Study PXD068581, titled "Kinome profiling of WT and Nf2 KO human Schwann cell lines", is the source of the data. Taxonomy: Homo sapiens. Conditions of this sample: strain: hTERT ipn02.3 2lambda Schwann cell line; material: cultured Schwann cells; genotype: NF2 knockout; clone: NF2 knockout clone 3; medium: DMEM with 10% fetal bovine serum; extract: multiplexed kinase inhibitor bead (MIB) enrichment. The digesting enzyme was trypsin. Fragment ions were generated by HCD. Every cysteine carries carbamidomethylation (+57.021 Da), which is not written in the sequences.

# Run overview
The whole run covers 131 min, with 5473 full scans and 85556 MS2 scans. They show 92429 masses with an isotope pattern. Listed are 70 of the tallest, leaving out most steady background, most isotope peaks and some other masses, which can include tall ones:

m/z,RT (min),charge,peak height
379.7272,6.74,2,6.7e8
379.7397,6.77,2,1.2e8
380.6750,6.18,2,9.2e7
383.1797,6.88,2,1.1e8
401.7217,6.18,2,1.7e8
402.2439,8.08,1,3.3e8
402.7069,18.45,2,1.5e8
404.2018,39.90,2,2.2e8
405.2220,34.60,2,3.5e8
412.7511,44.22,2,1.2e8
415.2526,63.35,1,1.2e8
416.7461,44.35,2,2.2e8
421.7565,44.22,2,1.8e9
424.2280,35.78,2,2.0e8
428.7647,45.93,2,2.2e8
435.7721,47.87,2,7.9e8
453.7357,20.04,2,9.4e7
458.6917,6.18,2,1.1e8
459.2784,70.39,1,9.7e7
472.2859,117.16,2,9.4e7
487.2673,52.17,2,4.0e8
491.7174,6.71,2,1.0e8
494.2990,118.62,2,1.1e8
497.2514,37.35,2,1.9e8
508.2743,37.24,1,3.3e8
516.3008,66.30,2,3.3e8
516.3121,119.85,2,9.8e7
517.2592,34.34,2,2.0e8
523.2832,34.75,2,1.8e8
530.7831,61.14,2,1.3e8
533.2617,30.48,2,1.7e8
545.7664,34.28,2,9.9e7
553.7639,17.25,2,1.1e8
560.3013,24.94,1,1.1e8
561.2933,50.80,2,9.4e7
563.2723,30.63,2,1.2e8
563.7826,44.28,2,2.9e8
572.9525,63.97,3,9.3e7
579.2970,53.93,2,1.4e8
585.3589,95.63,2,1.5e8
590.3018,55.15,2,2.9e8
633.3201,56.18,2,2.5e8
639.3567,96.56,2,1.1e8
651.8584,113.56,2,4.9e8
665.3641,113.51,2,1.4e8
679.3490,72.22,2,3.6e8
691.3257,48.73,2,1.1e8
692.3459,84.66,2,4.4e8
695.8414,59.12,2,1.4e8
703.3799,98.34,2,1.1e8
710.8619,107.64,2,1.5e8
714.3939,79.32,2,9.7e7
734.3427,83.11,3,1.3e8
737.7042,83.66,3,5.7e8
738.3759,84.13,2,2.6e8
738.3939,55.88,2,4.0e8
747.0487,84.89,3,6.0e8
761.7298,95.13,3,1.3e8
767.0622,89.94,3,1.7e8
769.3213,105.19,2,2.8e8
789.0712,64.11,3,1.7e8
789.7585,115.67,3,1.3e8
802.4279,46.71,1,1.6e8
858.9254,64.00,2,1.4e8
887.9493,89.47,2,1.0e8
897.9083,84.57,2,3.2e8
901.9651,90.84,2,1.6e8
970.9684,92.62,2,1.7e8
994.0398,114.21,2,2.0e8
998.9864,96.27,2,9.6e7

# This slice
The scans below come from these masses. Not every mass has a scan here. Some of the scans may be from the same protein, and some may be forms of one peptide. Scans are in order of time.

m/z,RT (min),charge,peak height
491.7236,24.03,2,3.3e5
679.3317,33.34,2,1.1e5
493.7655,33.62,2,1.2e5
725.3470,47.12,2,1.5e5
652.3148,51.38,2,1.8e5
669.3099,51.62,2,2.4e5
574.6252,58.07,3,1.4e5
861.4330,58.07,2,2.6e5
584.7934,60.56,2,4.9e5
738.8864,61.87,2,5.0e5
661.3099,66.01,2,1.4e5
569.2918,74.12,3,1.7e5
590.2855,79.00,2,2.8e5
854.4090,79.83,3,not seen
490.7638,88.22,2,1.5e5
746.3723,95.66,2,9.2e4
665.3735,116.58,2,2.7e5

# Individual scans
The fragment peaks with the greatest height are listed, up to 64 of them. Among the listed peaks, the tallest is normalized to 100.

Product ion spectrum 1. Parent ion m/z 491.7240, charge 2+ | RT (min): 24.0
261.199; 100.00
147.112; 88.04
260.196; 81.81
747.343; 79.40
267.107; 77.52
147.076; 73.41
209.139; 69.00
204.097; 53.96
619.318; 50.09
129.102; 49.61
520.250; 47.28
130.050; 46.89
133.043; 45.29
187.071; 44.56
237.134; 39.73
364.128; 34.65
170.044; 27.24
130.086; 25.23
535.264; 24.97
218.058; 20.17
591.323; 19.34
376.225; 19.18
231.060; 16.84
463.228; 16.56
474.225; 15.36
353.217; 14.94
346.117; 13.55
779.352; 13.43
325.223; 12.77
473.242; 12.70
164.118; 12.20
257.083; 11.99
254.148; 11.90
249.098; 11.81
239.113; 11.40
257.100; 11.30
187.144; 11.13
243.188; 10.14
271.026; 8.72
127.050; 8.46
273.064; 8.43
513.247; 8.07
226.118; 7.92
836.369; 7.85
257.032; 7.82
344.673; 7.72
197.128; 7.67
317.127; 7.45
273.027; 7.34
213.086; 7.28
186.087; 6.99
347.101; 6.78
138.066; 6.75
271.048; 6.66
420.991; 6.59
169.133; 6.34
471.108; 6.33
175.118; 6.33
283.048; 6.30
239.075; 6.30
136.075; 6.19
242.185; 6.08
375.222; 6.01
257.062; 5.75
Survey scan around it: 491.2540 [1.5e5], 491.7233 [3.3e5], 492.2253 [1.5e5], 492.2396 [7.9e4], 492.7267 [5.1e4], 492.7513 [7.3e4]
Ions assigned: 147.08: y1 +Q | 204.10: y2 +G | 364.13: y3 +C | 267.11: b2 +HE | 463.23: b4 +PV | 520.25: b5 +G | 619.32: b6 +V | 779.35: b7 +C | 836.37: b8 +G | 130.05: y1-17 | 186.09: y2-18 | 187.07: y2-17 | 346.12: y3-18 | 347.10: y3-17 | 249.10: b2-18 | 239.11: a2 | 591.32: a6 | 254.15: internal PVG | 317.13: internal GVC | 353.22: internal PVGV | 513.25: internal PVGVC | 133.04: Imm-C(cam)
Possible sequences:
#1 HEPVGVCGQ (confidence 0.99)
From: Aldehyde dehydrogenase X, mitochondrial (ALDH1B1, P30837) (or a close relative)

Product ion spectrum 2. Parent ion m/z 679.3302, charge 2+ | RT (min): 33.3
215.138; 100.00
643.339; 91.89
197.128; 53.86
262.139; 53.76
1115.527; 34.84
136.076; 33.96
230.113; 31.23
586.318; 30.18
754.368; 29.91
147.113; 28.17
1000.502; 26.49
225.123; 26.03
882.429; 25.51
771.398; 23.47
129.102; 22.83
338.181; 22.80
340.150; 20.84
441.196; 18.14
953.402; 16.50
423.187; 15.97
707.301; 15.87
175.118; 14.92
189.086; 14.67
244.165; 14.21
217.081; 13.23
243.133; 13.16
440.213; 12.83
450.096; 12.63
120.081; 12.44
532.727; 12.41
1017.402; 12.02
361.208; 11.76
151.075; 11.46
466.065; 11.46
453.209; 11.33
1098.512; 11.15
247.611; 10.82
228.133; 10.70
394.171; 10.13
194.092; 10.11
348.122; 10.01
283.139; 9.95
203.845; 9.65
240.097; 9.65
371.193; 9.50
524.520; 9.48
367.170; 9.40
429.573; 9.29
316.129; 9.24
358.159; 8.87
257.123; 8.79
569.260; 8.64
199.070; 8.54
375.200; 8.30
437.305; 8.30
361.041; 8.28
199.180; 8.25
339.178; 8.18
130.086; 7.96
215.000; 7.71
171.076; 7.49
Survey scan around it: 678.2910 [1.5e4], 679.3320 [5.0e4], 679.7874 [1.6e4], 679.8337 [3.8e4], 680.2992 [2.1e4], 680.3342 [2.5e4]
Ions assigned: 147.11: y1 +K | 262.14: y2 +D | 361.21: y3 +V | 586.32: y5 +PQ | 643.34: y6 +G | 771.40: y7 +Q | 1000.50: y9 +TQ | 1115.53: y10 +D | 243.13: b2 +EL | 358.16: b3 +D | 129.10: y1-18 | 130.09: y1-17 | 754.37: y7-17 | 882.43: y8-17 | 1098.51: y10-17 | 225.12: b2-18 | 340.15: b3-18 | 441.20: b4-18 | 569.26: b5-18 | 215.14: a2 | 189.09: internal DT-28 | 199.07: internal DT-18 | 217.08: internal DT | 228.13: internal QV | 230.11: internal TQ | 257.12: internal QQ | 283.14: internal QGP | 440.21: internal PQVD
Possible sequences:
#1 ELDTQQGPQVDK (confidence 0.99)
From: Aldehyde dehydrogenase X, mitochondrial (ALDH1B1, P30837)

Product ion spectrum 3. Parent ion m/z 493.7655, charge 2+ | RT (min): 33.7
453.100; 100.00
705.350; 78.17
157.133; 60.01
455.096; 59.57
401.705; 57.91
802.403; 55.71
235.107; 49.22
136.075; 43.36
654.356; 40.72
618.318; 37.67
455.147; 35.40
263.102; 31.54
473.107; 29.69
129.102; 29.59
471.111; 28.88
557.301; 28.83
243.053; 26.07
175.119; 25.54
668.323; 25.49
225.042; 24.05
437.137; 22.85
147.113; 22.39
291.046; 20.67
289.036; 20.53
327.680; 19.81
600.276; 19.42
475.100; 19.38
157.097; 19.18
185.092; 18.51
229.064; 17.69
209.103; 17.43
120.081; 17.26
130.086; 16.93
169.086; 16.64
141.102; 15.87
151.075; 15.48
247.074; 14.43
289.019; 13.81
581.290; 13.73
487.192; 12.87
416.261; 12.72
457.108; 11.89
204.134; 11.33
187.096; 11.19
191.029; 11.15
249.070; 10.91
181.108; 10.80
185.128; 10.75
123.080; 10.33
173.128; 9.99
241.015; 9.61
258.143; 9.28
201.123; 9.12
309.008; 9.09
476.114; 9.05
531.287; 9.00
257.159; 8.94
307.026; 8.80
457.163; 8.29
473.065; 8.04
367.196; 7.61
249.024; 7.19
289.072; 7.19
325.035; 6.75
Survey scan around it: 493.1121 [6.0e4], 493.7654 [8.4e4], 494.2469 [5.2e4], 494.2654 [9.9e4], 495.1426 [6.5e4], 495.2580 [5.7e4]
Ions assigned: 175.12: y1 +R | 416.26: y3 +QI | 531.29: y4 +D | 618.32: y5 +S | 705.35: y6 +S | 802.40: y7 +P | 401.71: y7^2 | 185.13: b2 +AI | 157.13: a2
Possible sequences:
#1 AIPSSDQIR (confidence 0.99)
From: Protein ERGIC-53 (LMAN1, P49257)

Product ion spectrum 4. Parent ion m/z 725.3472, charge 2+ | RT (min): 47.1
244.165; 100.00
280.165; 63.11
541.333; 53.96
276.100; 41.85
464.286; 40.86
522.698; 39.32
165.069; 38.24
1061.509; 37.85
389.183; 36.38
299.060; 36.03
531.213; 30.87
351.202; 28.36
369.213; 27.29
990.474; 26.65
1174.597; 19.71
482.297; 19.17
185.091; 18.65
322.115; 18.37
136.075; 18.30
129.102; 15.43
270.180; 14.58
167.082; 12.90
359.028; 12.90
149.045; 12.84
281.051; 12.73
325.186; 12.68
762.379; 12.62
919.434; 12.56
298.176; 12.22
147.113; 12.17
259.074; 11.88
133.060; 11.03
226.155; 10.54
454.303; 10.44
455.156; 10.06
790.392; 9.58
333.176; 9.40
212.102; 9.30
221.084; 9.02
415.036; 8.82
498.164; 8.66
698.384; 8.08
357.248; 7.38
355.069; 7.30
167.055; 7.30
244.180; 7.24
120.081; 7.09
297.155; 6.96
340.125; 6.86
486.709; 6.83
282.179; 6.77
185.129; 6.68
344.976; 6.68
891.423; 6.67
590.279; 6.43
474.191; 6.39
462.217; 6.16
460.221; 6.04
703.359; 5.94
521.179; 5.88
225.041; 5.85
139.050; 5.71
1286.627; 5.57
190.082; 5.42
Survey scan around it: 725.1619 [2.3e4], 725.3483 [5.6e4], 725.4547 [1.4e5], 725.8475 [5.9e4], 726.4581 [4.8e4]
Ions assigned: 147.11: y1 +K | 333.18: y3 +AD | 462.22: y4 +E | 590.28: y5 +Q | 703.36: y6 +L | 790.39: y7 +S | 919.43: y8 +E | 990.47: y9 +A | 1061.51: y10 +A | 1174.60: y11 +L | 276.10: b2 +M(ox)Q | 389.18: b3 +L | 460.22: b4 +A | 129.10: y1-18 | 212.10: b2-64 | 259.07: b2-17 | 325.19: b3-64
Possible sequences:
#1 M(ox)QLAAESLQEADK (confidence 0.99)
From: Conserved oligomeric Golgi complex subunit 7 (COG7, P83436)

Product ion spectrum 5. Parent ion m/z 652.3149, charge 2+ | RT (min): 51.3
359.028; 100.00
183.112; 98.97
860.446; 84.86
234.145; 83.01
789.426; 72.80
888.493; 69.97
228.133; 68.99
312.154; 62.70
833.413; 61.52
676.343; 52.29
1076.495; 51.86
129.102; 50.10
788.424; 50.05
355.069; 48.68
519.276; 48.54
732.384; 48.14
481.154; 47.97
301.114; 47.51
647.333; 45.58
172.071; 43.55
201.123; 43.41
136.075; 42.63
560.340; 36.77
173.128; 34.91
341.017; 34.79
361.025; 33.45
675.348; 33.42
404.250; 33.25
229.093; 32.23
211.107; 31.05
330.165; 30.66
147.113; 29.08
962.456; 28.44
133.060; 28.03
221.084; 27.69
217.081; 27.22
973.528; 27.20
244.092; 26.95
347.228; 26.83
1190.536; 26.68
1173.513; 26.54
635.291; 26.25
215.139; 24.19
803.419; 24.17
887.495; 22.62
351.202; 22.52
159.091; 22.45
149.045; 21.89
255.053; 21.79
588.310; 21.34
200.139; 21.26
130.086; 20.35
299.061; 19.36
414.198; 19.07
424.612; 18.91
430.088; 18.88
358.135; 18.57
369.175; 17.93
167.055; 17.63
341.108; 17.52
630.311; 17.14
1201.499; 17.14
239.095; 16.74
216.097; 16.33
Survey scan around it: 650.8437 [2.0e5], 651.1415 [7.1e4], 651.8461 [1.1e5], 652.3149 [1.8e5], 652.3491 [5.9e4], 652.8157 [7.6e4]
Ions assigned: 147.11: y1 +K | 234.15: y2 +S | 404.25: y4 +AV | 519.28: y5 +D | 647.33: y6 +Q | 833.41: y7 +W | 962.46: y8 +E | 1076.50: y9 +N | 1190.54: y10 +N | 228.13: b2 +IN | 129.10: y1-18 | 130.09: y1-17 | 630.31: y6-17 | 1173.51: y10-17 | 211.11: b2-17 | 200.14: a2 | 358.14: internal NNE | 414.20: internal QDAV | 159.09: Imm-W
Possible sequences:
#1 INNEWQDAVSK (confidence 0.99)
From: Aldehyde dehydrogenase X, mitochondrial (ALDH1B1, P30837)

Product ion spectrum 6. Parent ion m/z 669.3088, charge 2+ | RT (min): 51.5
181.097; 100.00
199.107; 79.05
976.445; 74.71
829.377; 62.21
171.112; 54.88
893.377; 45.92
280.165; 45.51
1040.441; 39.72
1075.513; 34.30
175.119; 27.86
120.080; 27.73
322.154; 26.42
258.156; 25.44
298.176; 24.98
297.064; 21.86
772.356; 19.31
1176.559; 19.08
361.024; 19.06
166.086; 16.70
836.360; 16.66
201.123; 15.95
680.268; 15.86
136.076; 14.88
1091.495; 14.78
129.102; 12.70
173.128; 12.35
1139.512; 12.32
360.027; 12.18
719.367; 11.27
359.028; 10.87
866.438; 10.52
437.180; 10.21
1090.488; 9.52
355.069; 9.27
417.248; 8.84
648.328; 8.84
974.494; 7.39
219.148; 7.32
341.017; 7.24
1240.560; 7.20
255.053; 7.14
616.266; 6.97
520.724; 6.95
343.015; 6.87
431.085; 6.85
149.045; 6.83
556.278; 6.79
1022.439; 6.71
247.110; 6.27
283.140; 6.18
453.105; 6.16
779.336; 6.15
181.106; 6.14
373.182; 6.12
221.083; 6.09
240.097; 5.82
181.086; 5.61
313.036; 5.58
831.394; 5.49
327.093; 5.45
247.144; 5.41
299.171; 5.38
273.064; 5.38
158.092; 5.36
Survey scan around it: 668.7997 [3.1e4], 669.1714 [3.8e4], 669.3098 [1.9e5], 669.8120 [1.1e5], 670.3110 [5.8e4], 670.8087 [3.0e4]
Ions assigned: 175.12: y1 +R | 322.15: y2 +M(ox) | 437.18: y3 +D | 680.27: y5 +QD | 779.34: y6 +V | 836.36: y7 +G | 893.38: y8 +G | 1040.44: y9 +F | 520.72: y9^2 | 1139.51: y10 +V | 1240.56: y11 +T | 199.11: b2 +PT | 298.18: b3 +V | 158.09: y1-17 | 258.16: y2-64 | 373.18: y3-64 | 616.27: y5-64 | 772.36: y7-64 | 829.38: y8-64 | 976.45: y9-64 | 1022.44: y9-18 | 1075.51: y10-64 | 1176.56: y11-64 | 181.10: b2-18 | 280.17: b3-18 | 171.11: a2 | 173.13: internal TV-28 | 201.12: internal TV | 219.15: internal VF-28 | 247.14: internal VF | 120.08: Imm-F
Possible sequences:
#1 PTVFGGVQDDM(ox)R (confidence 0.99)
From: Aldehyde dehydrogenase X, mitochondrial (ALDH1B1, P30837)

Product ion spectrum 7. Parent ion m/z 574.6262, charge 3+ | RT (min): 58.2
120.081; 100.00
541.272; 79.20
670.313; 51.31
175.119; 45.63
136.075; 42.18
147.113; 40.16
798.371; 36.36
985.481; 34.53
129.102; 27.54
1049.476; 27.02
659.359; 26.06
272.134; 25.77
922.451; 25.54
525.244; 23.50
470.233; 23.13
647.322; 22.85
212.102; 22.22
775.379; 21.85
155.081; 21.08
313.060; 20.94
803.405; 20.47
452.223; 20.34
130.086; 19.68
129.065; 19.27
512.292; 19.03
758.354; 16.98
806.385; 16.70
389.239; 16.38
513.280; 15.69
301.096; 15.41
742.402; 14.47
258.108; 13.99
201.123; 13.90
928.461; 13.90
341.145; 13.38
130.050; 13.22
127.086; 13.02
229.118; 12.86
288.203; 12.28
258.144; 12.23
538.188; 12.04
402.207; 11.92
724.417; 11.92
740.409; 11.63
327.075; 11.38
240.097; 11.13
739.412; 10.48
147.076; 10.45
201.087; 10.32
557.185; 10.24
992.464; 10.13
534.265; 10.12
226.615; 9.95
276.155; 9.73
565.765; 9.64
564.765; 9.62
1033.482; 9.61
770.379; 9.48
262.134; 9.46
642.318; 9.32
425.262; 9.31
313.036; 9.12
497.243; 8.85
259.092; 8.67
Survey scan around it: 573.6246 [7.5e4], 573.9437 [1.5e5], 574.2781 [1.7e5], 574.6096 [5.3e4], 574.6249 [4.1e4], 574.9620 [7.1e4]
Ions assigned: 147.11: y1 +K | 803.41: y7 | 402.21: y7^2 | 534.27: b5 | 806.39: b8 +QSG | 129.10: y1-18 | 130.09: y1-17 | 739.41: y7-64
Possible sequences:
#1 (ac)-AHSPVQSGLPGM(ox)QNLK (confidence 0.90)
From: Isoform A of Serine/threonine-protein kinase 24 (STK24, Q9Y6E0-2)
Probably mixed in: RDPTAEQFQEELEK (3+), giving 272.13: b2 | 276.16: y2 | 389.24: y3 | 470.23: b4 | 541.27: b5 | 647.32: y5 | 670.31: b6 | 775.38: y6 | 798.37: b7 | 922.45: y7

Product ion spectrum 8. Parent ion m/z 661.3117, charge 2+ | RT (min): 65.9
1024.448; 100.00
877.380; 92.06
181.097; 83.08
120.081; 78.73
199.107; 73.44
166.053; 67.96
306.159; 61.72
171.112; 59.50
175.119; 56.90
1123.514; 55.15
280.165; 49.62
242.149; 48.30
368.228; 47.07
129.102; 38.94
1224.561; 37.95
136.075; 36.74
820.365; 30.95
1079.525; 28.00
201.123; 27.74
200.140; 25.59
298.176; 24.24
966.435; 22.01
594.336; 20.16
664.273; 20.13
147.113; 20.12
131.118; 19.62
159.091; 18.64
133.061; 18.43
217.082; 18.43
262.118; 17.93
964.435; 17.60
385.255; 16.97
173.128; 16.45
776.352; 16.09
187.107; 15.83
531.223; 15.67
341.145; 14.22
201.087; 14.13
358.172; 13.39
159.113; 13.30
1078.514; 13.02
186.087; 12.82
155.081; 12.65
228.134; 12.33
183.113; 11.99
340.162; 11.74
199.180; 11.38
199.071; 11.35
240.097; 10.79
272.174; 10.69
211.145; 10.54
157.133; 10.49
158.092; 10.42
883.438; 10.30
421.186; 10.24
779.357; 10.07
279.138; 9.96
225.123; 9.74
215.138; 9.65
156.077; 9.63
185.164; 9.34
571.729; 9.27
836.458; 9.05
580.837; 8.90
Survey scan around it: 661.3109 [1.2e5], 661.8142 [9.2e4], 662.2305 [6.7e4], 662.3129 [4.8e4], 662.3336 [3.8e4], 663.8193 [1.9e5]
Compared with scan 6, the neutral mass is about 15.99 Da lighter. Shared peaks include scan 6's b2, b3 and y1. Shifted by that mass: that scan's y2 to 306.16, y3 to 421.19, y5 to 664.27, y7 to 820.37, y8 to 877.38.
Ions assigned: 175.12: y1 +R | 306.16: y2 +M | 421.19: y3 +D | 664.27: y5 +QD | 820.37: y7 +GV | 877.38: y8 +G | 1024.45: y9 +F | 1123.51: y10 +V | 1224.56: y11 +T | 199.11: b2 +PT | 298.18: b3 +V | 158.09: y1-17 | 181.10: b2-18 | 280.17: b3-18 | 883.44: b9-18 | 171.11: a2 | 173.13: internal TV-28 | 183.11: internal TV-18 | 200.14: internal VQ-28 | 201.12: internal TV | 228.13: internal VQ | 262.12: internal FGG | 120.08: Imm-F
Possible sequences:
#1 PTVFGGVQDDMR (confidence 0.99)
From: Aldehyde dehydrogenase X, mitochondrial (ALDH1B1, P30837)

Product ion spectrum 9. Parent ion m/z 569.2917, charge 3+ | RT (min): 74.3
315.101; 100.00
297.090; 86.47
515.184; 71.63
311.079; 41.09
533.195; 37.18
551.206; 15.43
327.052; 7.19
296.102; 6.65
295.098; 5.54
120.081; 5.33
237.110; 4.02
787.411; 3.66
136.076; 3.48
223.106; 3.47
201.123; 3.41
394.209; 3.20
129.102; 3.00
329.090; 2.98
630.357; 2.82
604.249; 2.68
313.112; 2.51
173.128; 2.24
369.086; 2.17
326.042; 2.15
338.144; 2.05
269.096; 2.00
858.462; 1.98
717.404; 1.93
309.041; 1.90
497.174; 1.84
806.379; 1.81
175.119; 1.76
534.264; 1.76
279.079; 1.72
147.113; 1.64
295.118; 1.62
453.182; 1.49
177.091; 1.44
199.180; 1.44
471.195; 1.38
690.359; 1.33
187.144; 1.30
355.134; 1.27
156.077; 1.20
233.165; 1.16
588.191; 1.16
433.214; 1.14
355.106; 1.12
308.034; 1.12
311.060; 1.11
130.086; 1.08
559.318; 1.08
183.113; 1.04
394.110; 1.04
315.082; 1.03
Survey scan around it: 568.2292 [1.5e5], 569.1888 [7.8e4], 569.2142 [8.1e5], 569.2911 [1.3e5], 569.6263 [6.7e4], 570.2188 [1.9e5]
Relative to scan 7, the neutral mass is about 16.00 Da lighter. Shared peaks include scan 7's b5, b8 and y1. Moved by the same mass, divided by the ion's charge: that scan's y7 to 787.41, y7^2 to 394.21.
Ions assigned: 147.11: y1 +K | 690.36: y6 | 787.41: y7 +P | 394.21: y7^2 | 338.14: b3 +(ac)-AHS | 534.26: b5 +PV | 806.38: b8 +QSG | 129.10: y1-18 | 130.09: y1-17
Possible sequences:
#1 (ac)-AHSPVQSGLPGMQNLK (confidence 0.90)
From: Isoform A of Serine/threonine-protein kinase 24 (STK24, Q9Y6E0-2)

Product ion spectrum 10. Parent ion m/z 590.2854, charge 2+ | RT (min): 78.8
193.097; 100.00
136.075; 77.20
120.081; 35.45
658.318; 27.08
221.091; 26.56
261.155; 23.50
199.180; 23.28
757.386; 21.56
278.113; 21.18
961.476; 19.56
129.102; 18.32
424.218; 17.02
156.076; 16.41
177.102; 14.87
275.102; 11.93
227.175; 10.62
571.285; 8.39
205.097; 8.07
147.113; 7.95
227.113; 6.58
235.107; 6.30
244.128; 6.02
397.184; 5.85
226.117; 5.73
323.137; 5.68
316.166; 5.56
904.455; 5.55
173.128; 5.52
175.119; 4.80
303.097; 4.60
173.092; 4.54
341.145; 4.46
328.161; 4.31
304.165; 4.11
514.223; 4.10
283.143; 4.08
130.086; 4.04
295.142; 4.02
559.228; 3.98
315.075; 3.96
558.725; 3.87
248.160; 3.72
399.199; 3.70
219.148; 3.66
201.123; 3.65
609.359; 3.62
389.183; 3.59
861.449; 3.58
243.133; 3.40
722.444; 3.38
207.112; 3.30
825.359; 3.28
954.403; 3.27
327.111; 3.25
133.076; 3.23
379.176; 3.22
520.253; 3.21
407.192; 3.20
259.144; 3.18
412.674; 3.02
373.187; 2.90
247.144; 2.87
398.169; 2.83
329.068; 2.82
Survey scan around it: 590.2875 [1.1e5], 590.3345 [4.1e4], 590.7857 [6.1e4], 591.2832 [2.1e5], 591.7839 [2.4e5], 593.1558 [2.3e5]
Ions assigned: 156.08: y1 +H | 227.11: y2 +A | 328.16: y3 +T | 399.20: y4 +A | 514.22: y5 +D | 227.18: b2 +LL | 199.18: a2 | 226.12: internal ATA-18 | 244.13: internal ATA | 120.08: Imm-F | 136.08: Imm-Y
Possible sequences:
#1 LLEFYDATAH (confidence 0.80)
#2 something else (confidence 0.20)
From: Conserved oligomeric Golgi complex subunit 7 (COG7, P83436), if the peptide is right

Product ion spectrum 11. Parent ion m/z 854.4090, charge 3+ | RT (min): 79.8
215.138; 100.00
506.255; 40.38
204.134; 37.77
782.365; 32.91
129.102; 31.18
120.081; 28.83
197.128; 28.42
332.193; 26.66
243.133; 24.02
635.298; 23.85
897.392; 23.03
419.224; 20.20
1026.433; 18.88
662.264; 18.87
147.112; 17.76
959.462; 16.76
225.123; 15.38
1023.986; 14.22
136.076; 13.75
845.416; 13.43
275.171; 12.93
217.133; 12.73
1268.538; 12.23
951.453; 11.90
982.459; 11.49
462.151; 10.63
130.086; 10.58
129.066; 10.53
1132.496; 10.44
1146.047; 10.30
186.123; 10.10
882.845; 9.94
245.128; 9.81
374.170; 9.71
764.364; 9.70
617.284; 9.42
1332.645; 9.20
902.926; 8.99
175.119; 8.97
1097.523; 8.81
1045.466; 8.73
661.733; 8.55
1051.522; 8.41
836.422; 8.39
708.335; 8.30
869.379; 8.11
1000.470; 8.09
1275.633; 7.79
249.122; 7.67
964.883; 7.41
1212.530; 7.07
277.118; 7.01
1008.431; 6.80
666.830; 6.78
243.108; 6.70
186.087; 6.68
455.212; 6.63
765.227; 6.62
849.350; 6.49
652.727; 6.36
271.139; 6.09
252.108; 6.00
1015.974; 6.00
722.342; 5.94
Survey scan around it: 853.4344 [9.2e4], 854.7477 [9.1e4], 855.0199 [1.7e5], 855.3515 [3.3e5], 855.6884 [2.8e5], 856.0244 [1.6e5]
Ions assigned: 175.12: y1 +R | 708.34: y5 | 836.42: y6 +K | 951.45: y7 +D | 1275.63: y10 +PQV | 1332.65: y11 +G | 666.83: y11^2 | 845.42: y14^2 +TQQ | 902.93: y15^2 +D | 959.46: y16^2 +L | 1023.99: y17^2 +E | 1097.52: y18^2 +F | 1146.05: y19^2 +P | 764.36: y19^3 | 271.14: b3 +VGN | 722.34: y12-17^2 | 129.10: a2 | 374.17: internal PFE | 120.08: Imm-F
Possible sequences:
#1 VGNPFELDTQQGPQVDKEQFER (confidence 0.99)
From: Aldehyde dehydrogenase X, mitochondrial (ALDH1B1, P30837)

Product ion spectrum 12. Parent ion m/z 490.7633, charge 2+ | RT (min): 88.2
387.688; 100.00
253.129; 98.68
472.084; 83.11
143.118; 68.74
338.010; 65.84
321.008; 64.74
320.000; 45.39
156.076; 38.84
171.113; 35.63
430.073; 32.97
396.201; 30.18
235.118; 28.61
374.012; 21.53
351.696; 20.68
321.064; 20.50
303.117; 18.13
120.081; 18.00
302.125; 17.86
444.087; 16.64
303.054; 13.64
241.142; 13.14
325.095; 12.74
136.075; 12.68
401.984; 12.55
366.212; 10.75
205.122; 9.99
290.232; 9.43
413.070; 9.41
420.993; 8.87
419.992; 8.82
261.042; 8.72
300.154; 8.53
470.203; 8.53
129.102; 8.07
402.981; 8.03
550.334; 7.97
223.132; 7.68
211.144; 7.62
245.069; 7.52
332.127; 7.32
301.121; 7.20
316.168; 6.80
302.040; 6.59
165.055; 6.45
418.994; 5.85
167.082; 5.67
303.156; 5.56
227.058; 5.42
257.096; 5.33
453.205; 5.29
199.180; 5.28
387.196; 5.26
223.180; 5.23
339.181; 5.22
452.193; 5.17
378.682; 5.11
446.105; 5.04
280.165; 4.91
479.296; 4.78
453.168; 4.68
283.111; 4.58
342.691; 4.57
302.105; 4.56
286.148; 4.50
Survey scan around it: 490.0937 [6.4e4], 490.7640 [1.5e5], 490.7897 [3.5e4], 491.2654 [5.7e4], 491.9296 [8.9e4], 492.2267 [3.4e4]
Ions assigned: 156.08: y1 +H | 253.13: y2 +P | 366.21: y3 +L | 479.30: y4 +L | 550.33: y5 +A | 171.11: b2 +GL | 300.15: b3 +E | 235.12: y2-18 | 143.12: a2 | 316.17: internal MAL | 332.13: internal EMA
Possible sequences:
#1 GLEMALLPH (confidence 0.99)
From: Conserved oligomeric Golgi complex subunit 7 (COG7, P83436)

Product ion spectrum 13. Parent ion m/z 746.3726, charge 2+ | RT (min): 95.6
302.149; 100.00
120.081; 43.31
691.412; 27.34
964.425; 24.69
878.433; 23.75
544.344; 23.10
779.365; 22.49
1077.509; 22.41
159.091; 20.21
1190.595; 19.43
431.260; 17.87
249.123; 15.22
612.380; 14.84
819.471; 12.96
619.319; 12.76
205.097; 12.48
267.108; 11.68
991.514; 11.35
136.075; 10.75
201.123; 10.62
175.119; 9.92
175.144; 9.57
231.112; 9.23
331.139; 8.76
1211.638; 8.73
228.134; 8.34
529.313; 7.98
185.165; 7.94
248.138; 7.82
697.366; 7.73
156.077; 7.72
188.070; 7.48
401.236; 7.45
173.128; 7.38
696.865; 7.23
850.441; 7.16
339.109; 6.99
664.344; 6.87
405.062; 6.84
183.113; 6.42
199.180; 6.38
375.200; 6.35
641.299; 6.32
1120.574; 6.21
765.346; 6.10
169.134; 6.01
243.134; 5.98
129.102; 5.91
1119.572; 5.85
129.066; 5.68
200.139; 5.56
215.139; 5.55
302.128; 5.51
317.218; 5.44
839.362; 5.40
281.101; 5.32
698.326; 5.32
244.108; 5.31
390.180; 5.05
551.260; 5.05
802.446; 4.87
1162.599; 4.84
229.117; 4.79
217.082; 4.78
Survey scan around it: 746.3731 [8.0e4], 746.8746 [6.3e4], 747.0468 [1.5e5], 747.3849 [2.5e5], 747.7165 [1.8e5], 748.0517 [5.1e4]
Ions assigned: 205.10: y1 +W | 302.15: y2 +P | 267.11: b2 +HE | 619.32: b6 | 390.18: b7^2 +C | 964.43: b9 +GQ | 1077.51: b10 +I | 1190.60: b11 +I | 1162.60: a11 | 159.09: Imm-W
Possible sequences:
#1 HEPVGVCGQIIPW (confidence 0.99)
From: Aldehyde dehydrogenase X, mitochondrial (ALDH1B1, P30837) (or a close relative)

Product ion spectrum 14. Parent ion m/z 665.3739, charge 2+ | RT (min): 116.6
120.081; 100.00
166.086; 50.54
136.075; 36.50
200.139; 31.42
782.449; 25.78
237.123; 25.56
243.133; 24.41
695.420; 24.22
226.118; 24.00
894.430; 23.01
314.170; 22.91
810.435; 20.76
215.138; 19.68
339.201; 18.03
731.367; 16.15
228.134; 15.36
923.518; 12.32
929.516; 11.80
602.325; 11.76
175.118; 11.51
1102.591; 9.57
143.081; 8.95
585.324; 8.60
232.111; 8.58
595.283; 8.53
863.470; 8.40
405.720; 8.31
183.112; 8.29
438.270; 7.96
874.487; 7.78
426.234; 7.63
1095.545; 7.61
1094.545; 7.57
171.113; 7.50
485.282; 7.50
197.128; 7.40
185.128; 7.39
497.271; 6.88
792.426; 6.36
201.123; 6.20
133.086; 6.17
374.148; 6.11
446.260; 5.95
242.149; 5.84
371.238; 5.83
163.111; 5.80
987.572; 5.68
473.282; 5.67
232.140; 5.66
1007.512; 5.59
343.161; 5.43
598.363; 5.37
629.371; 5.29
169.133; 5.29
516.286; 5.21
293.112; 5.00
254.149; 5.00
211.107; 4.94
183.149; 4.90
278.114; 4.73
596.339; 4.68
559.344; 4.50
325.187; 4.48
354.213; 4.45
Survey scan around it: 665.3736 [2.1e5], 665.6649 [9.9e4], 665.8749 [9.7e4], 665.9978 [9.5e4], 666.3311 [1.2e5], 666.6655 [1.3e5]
Ions assigned: 166.09: y1 +F | 237.12: y2 +A | 243.13: b2 +LE | 314.17: b3 +A | 585.32: b6 +LAS | 810.44: b8 +PQ | 923.52: b9 +I | 792.43: b8-18 | 215.14: a2 | 242.15: internal VAA | 339.20: internal PQI | 426.23: internal SPQI | 438.27: internal PQIV | 120.08: Imm-F
Possible sequences:
#1 LEALASPQIVAAF (confidence 0.99)
From: Conserved oligomeric Golgi complex subunit 7 (COG7, P83436)

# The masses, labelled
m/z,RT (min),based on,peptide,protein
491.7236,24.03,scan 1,HEPVGVCGQ,ALDH1B1 (or a close relative)
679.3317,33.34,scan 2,ELDTQQGPQVDK,ALDH1B1
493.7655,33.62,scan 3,AIPSSDQIR,LMAN1
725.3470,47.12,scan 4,M(ox)QLAAESLQEADK,COG7
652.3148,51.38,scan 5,INNEWQDAVSK,ALDH1B1
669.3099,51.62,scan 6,PTVFGGVQDDM(ox)R,ALDH1B1
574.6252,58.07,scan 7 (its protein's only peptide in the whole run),(ac)-AHSPVQSGLPGM(ox)QNLK,STK24 (rests on one peptide)
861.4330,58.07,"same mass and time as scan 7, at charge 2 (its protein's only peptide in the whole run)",(ac)-AHSPVQSGLPGM(ox)QNLK,STK24 (rests on one peptide)
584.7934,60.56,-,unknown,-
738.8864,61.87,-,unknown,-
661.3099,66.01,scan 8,PTVFGGVQDDMR,ALDH1B1
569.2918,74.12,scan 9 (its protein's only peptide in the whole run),(ac)-AHSPVQSGLPGMQNLK,STK24 (rests on one peptide)
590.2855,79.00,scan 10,LLEFYDATAH (uncertain),"COG7, if the peptide is right"
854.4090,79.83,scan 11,VGNPFELDTQQGPQVDKEQFER,ALDH1B1
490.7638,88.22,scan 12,GLEMALLPH,COG7
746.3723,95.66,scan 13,HEPVGVCGQIIPW,ALDH1B1 (or a close relative)
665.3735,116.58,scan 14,LEALASPQIVAAF,COG7

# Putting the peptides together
- Scans 1, 2, 5, 6, 8, 11 and 13: 6 peptides of Aldehyde dehydrogenase X, mitochondrial (ALDH1B1, P30837). These scans cover residues 41-51, 173-185, 348-369 and 400-411 of its 517 residues. 2 of the peptides could also come from a close relative.
- Scans 4, 12 and 14: 3 peptides of Conserved oligomeric Golgi complex subunit 7 (COG7, P83436). These scans cover residues 118-130, 184-196 and 327-335 of its 770 residues. Scan 10 may belong here too.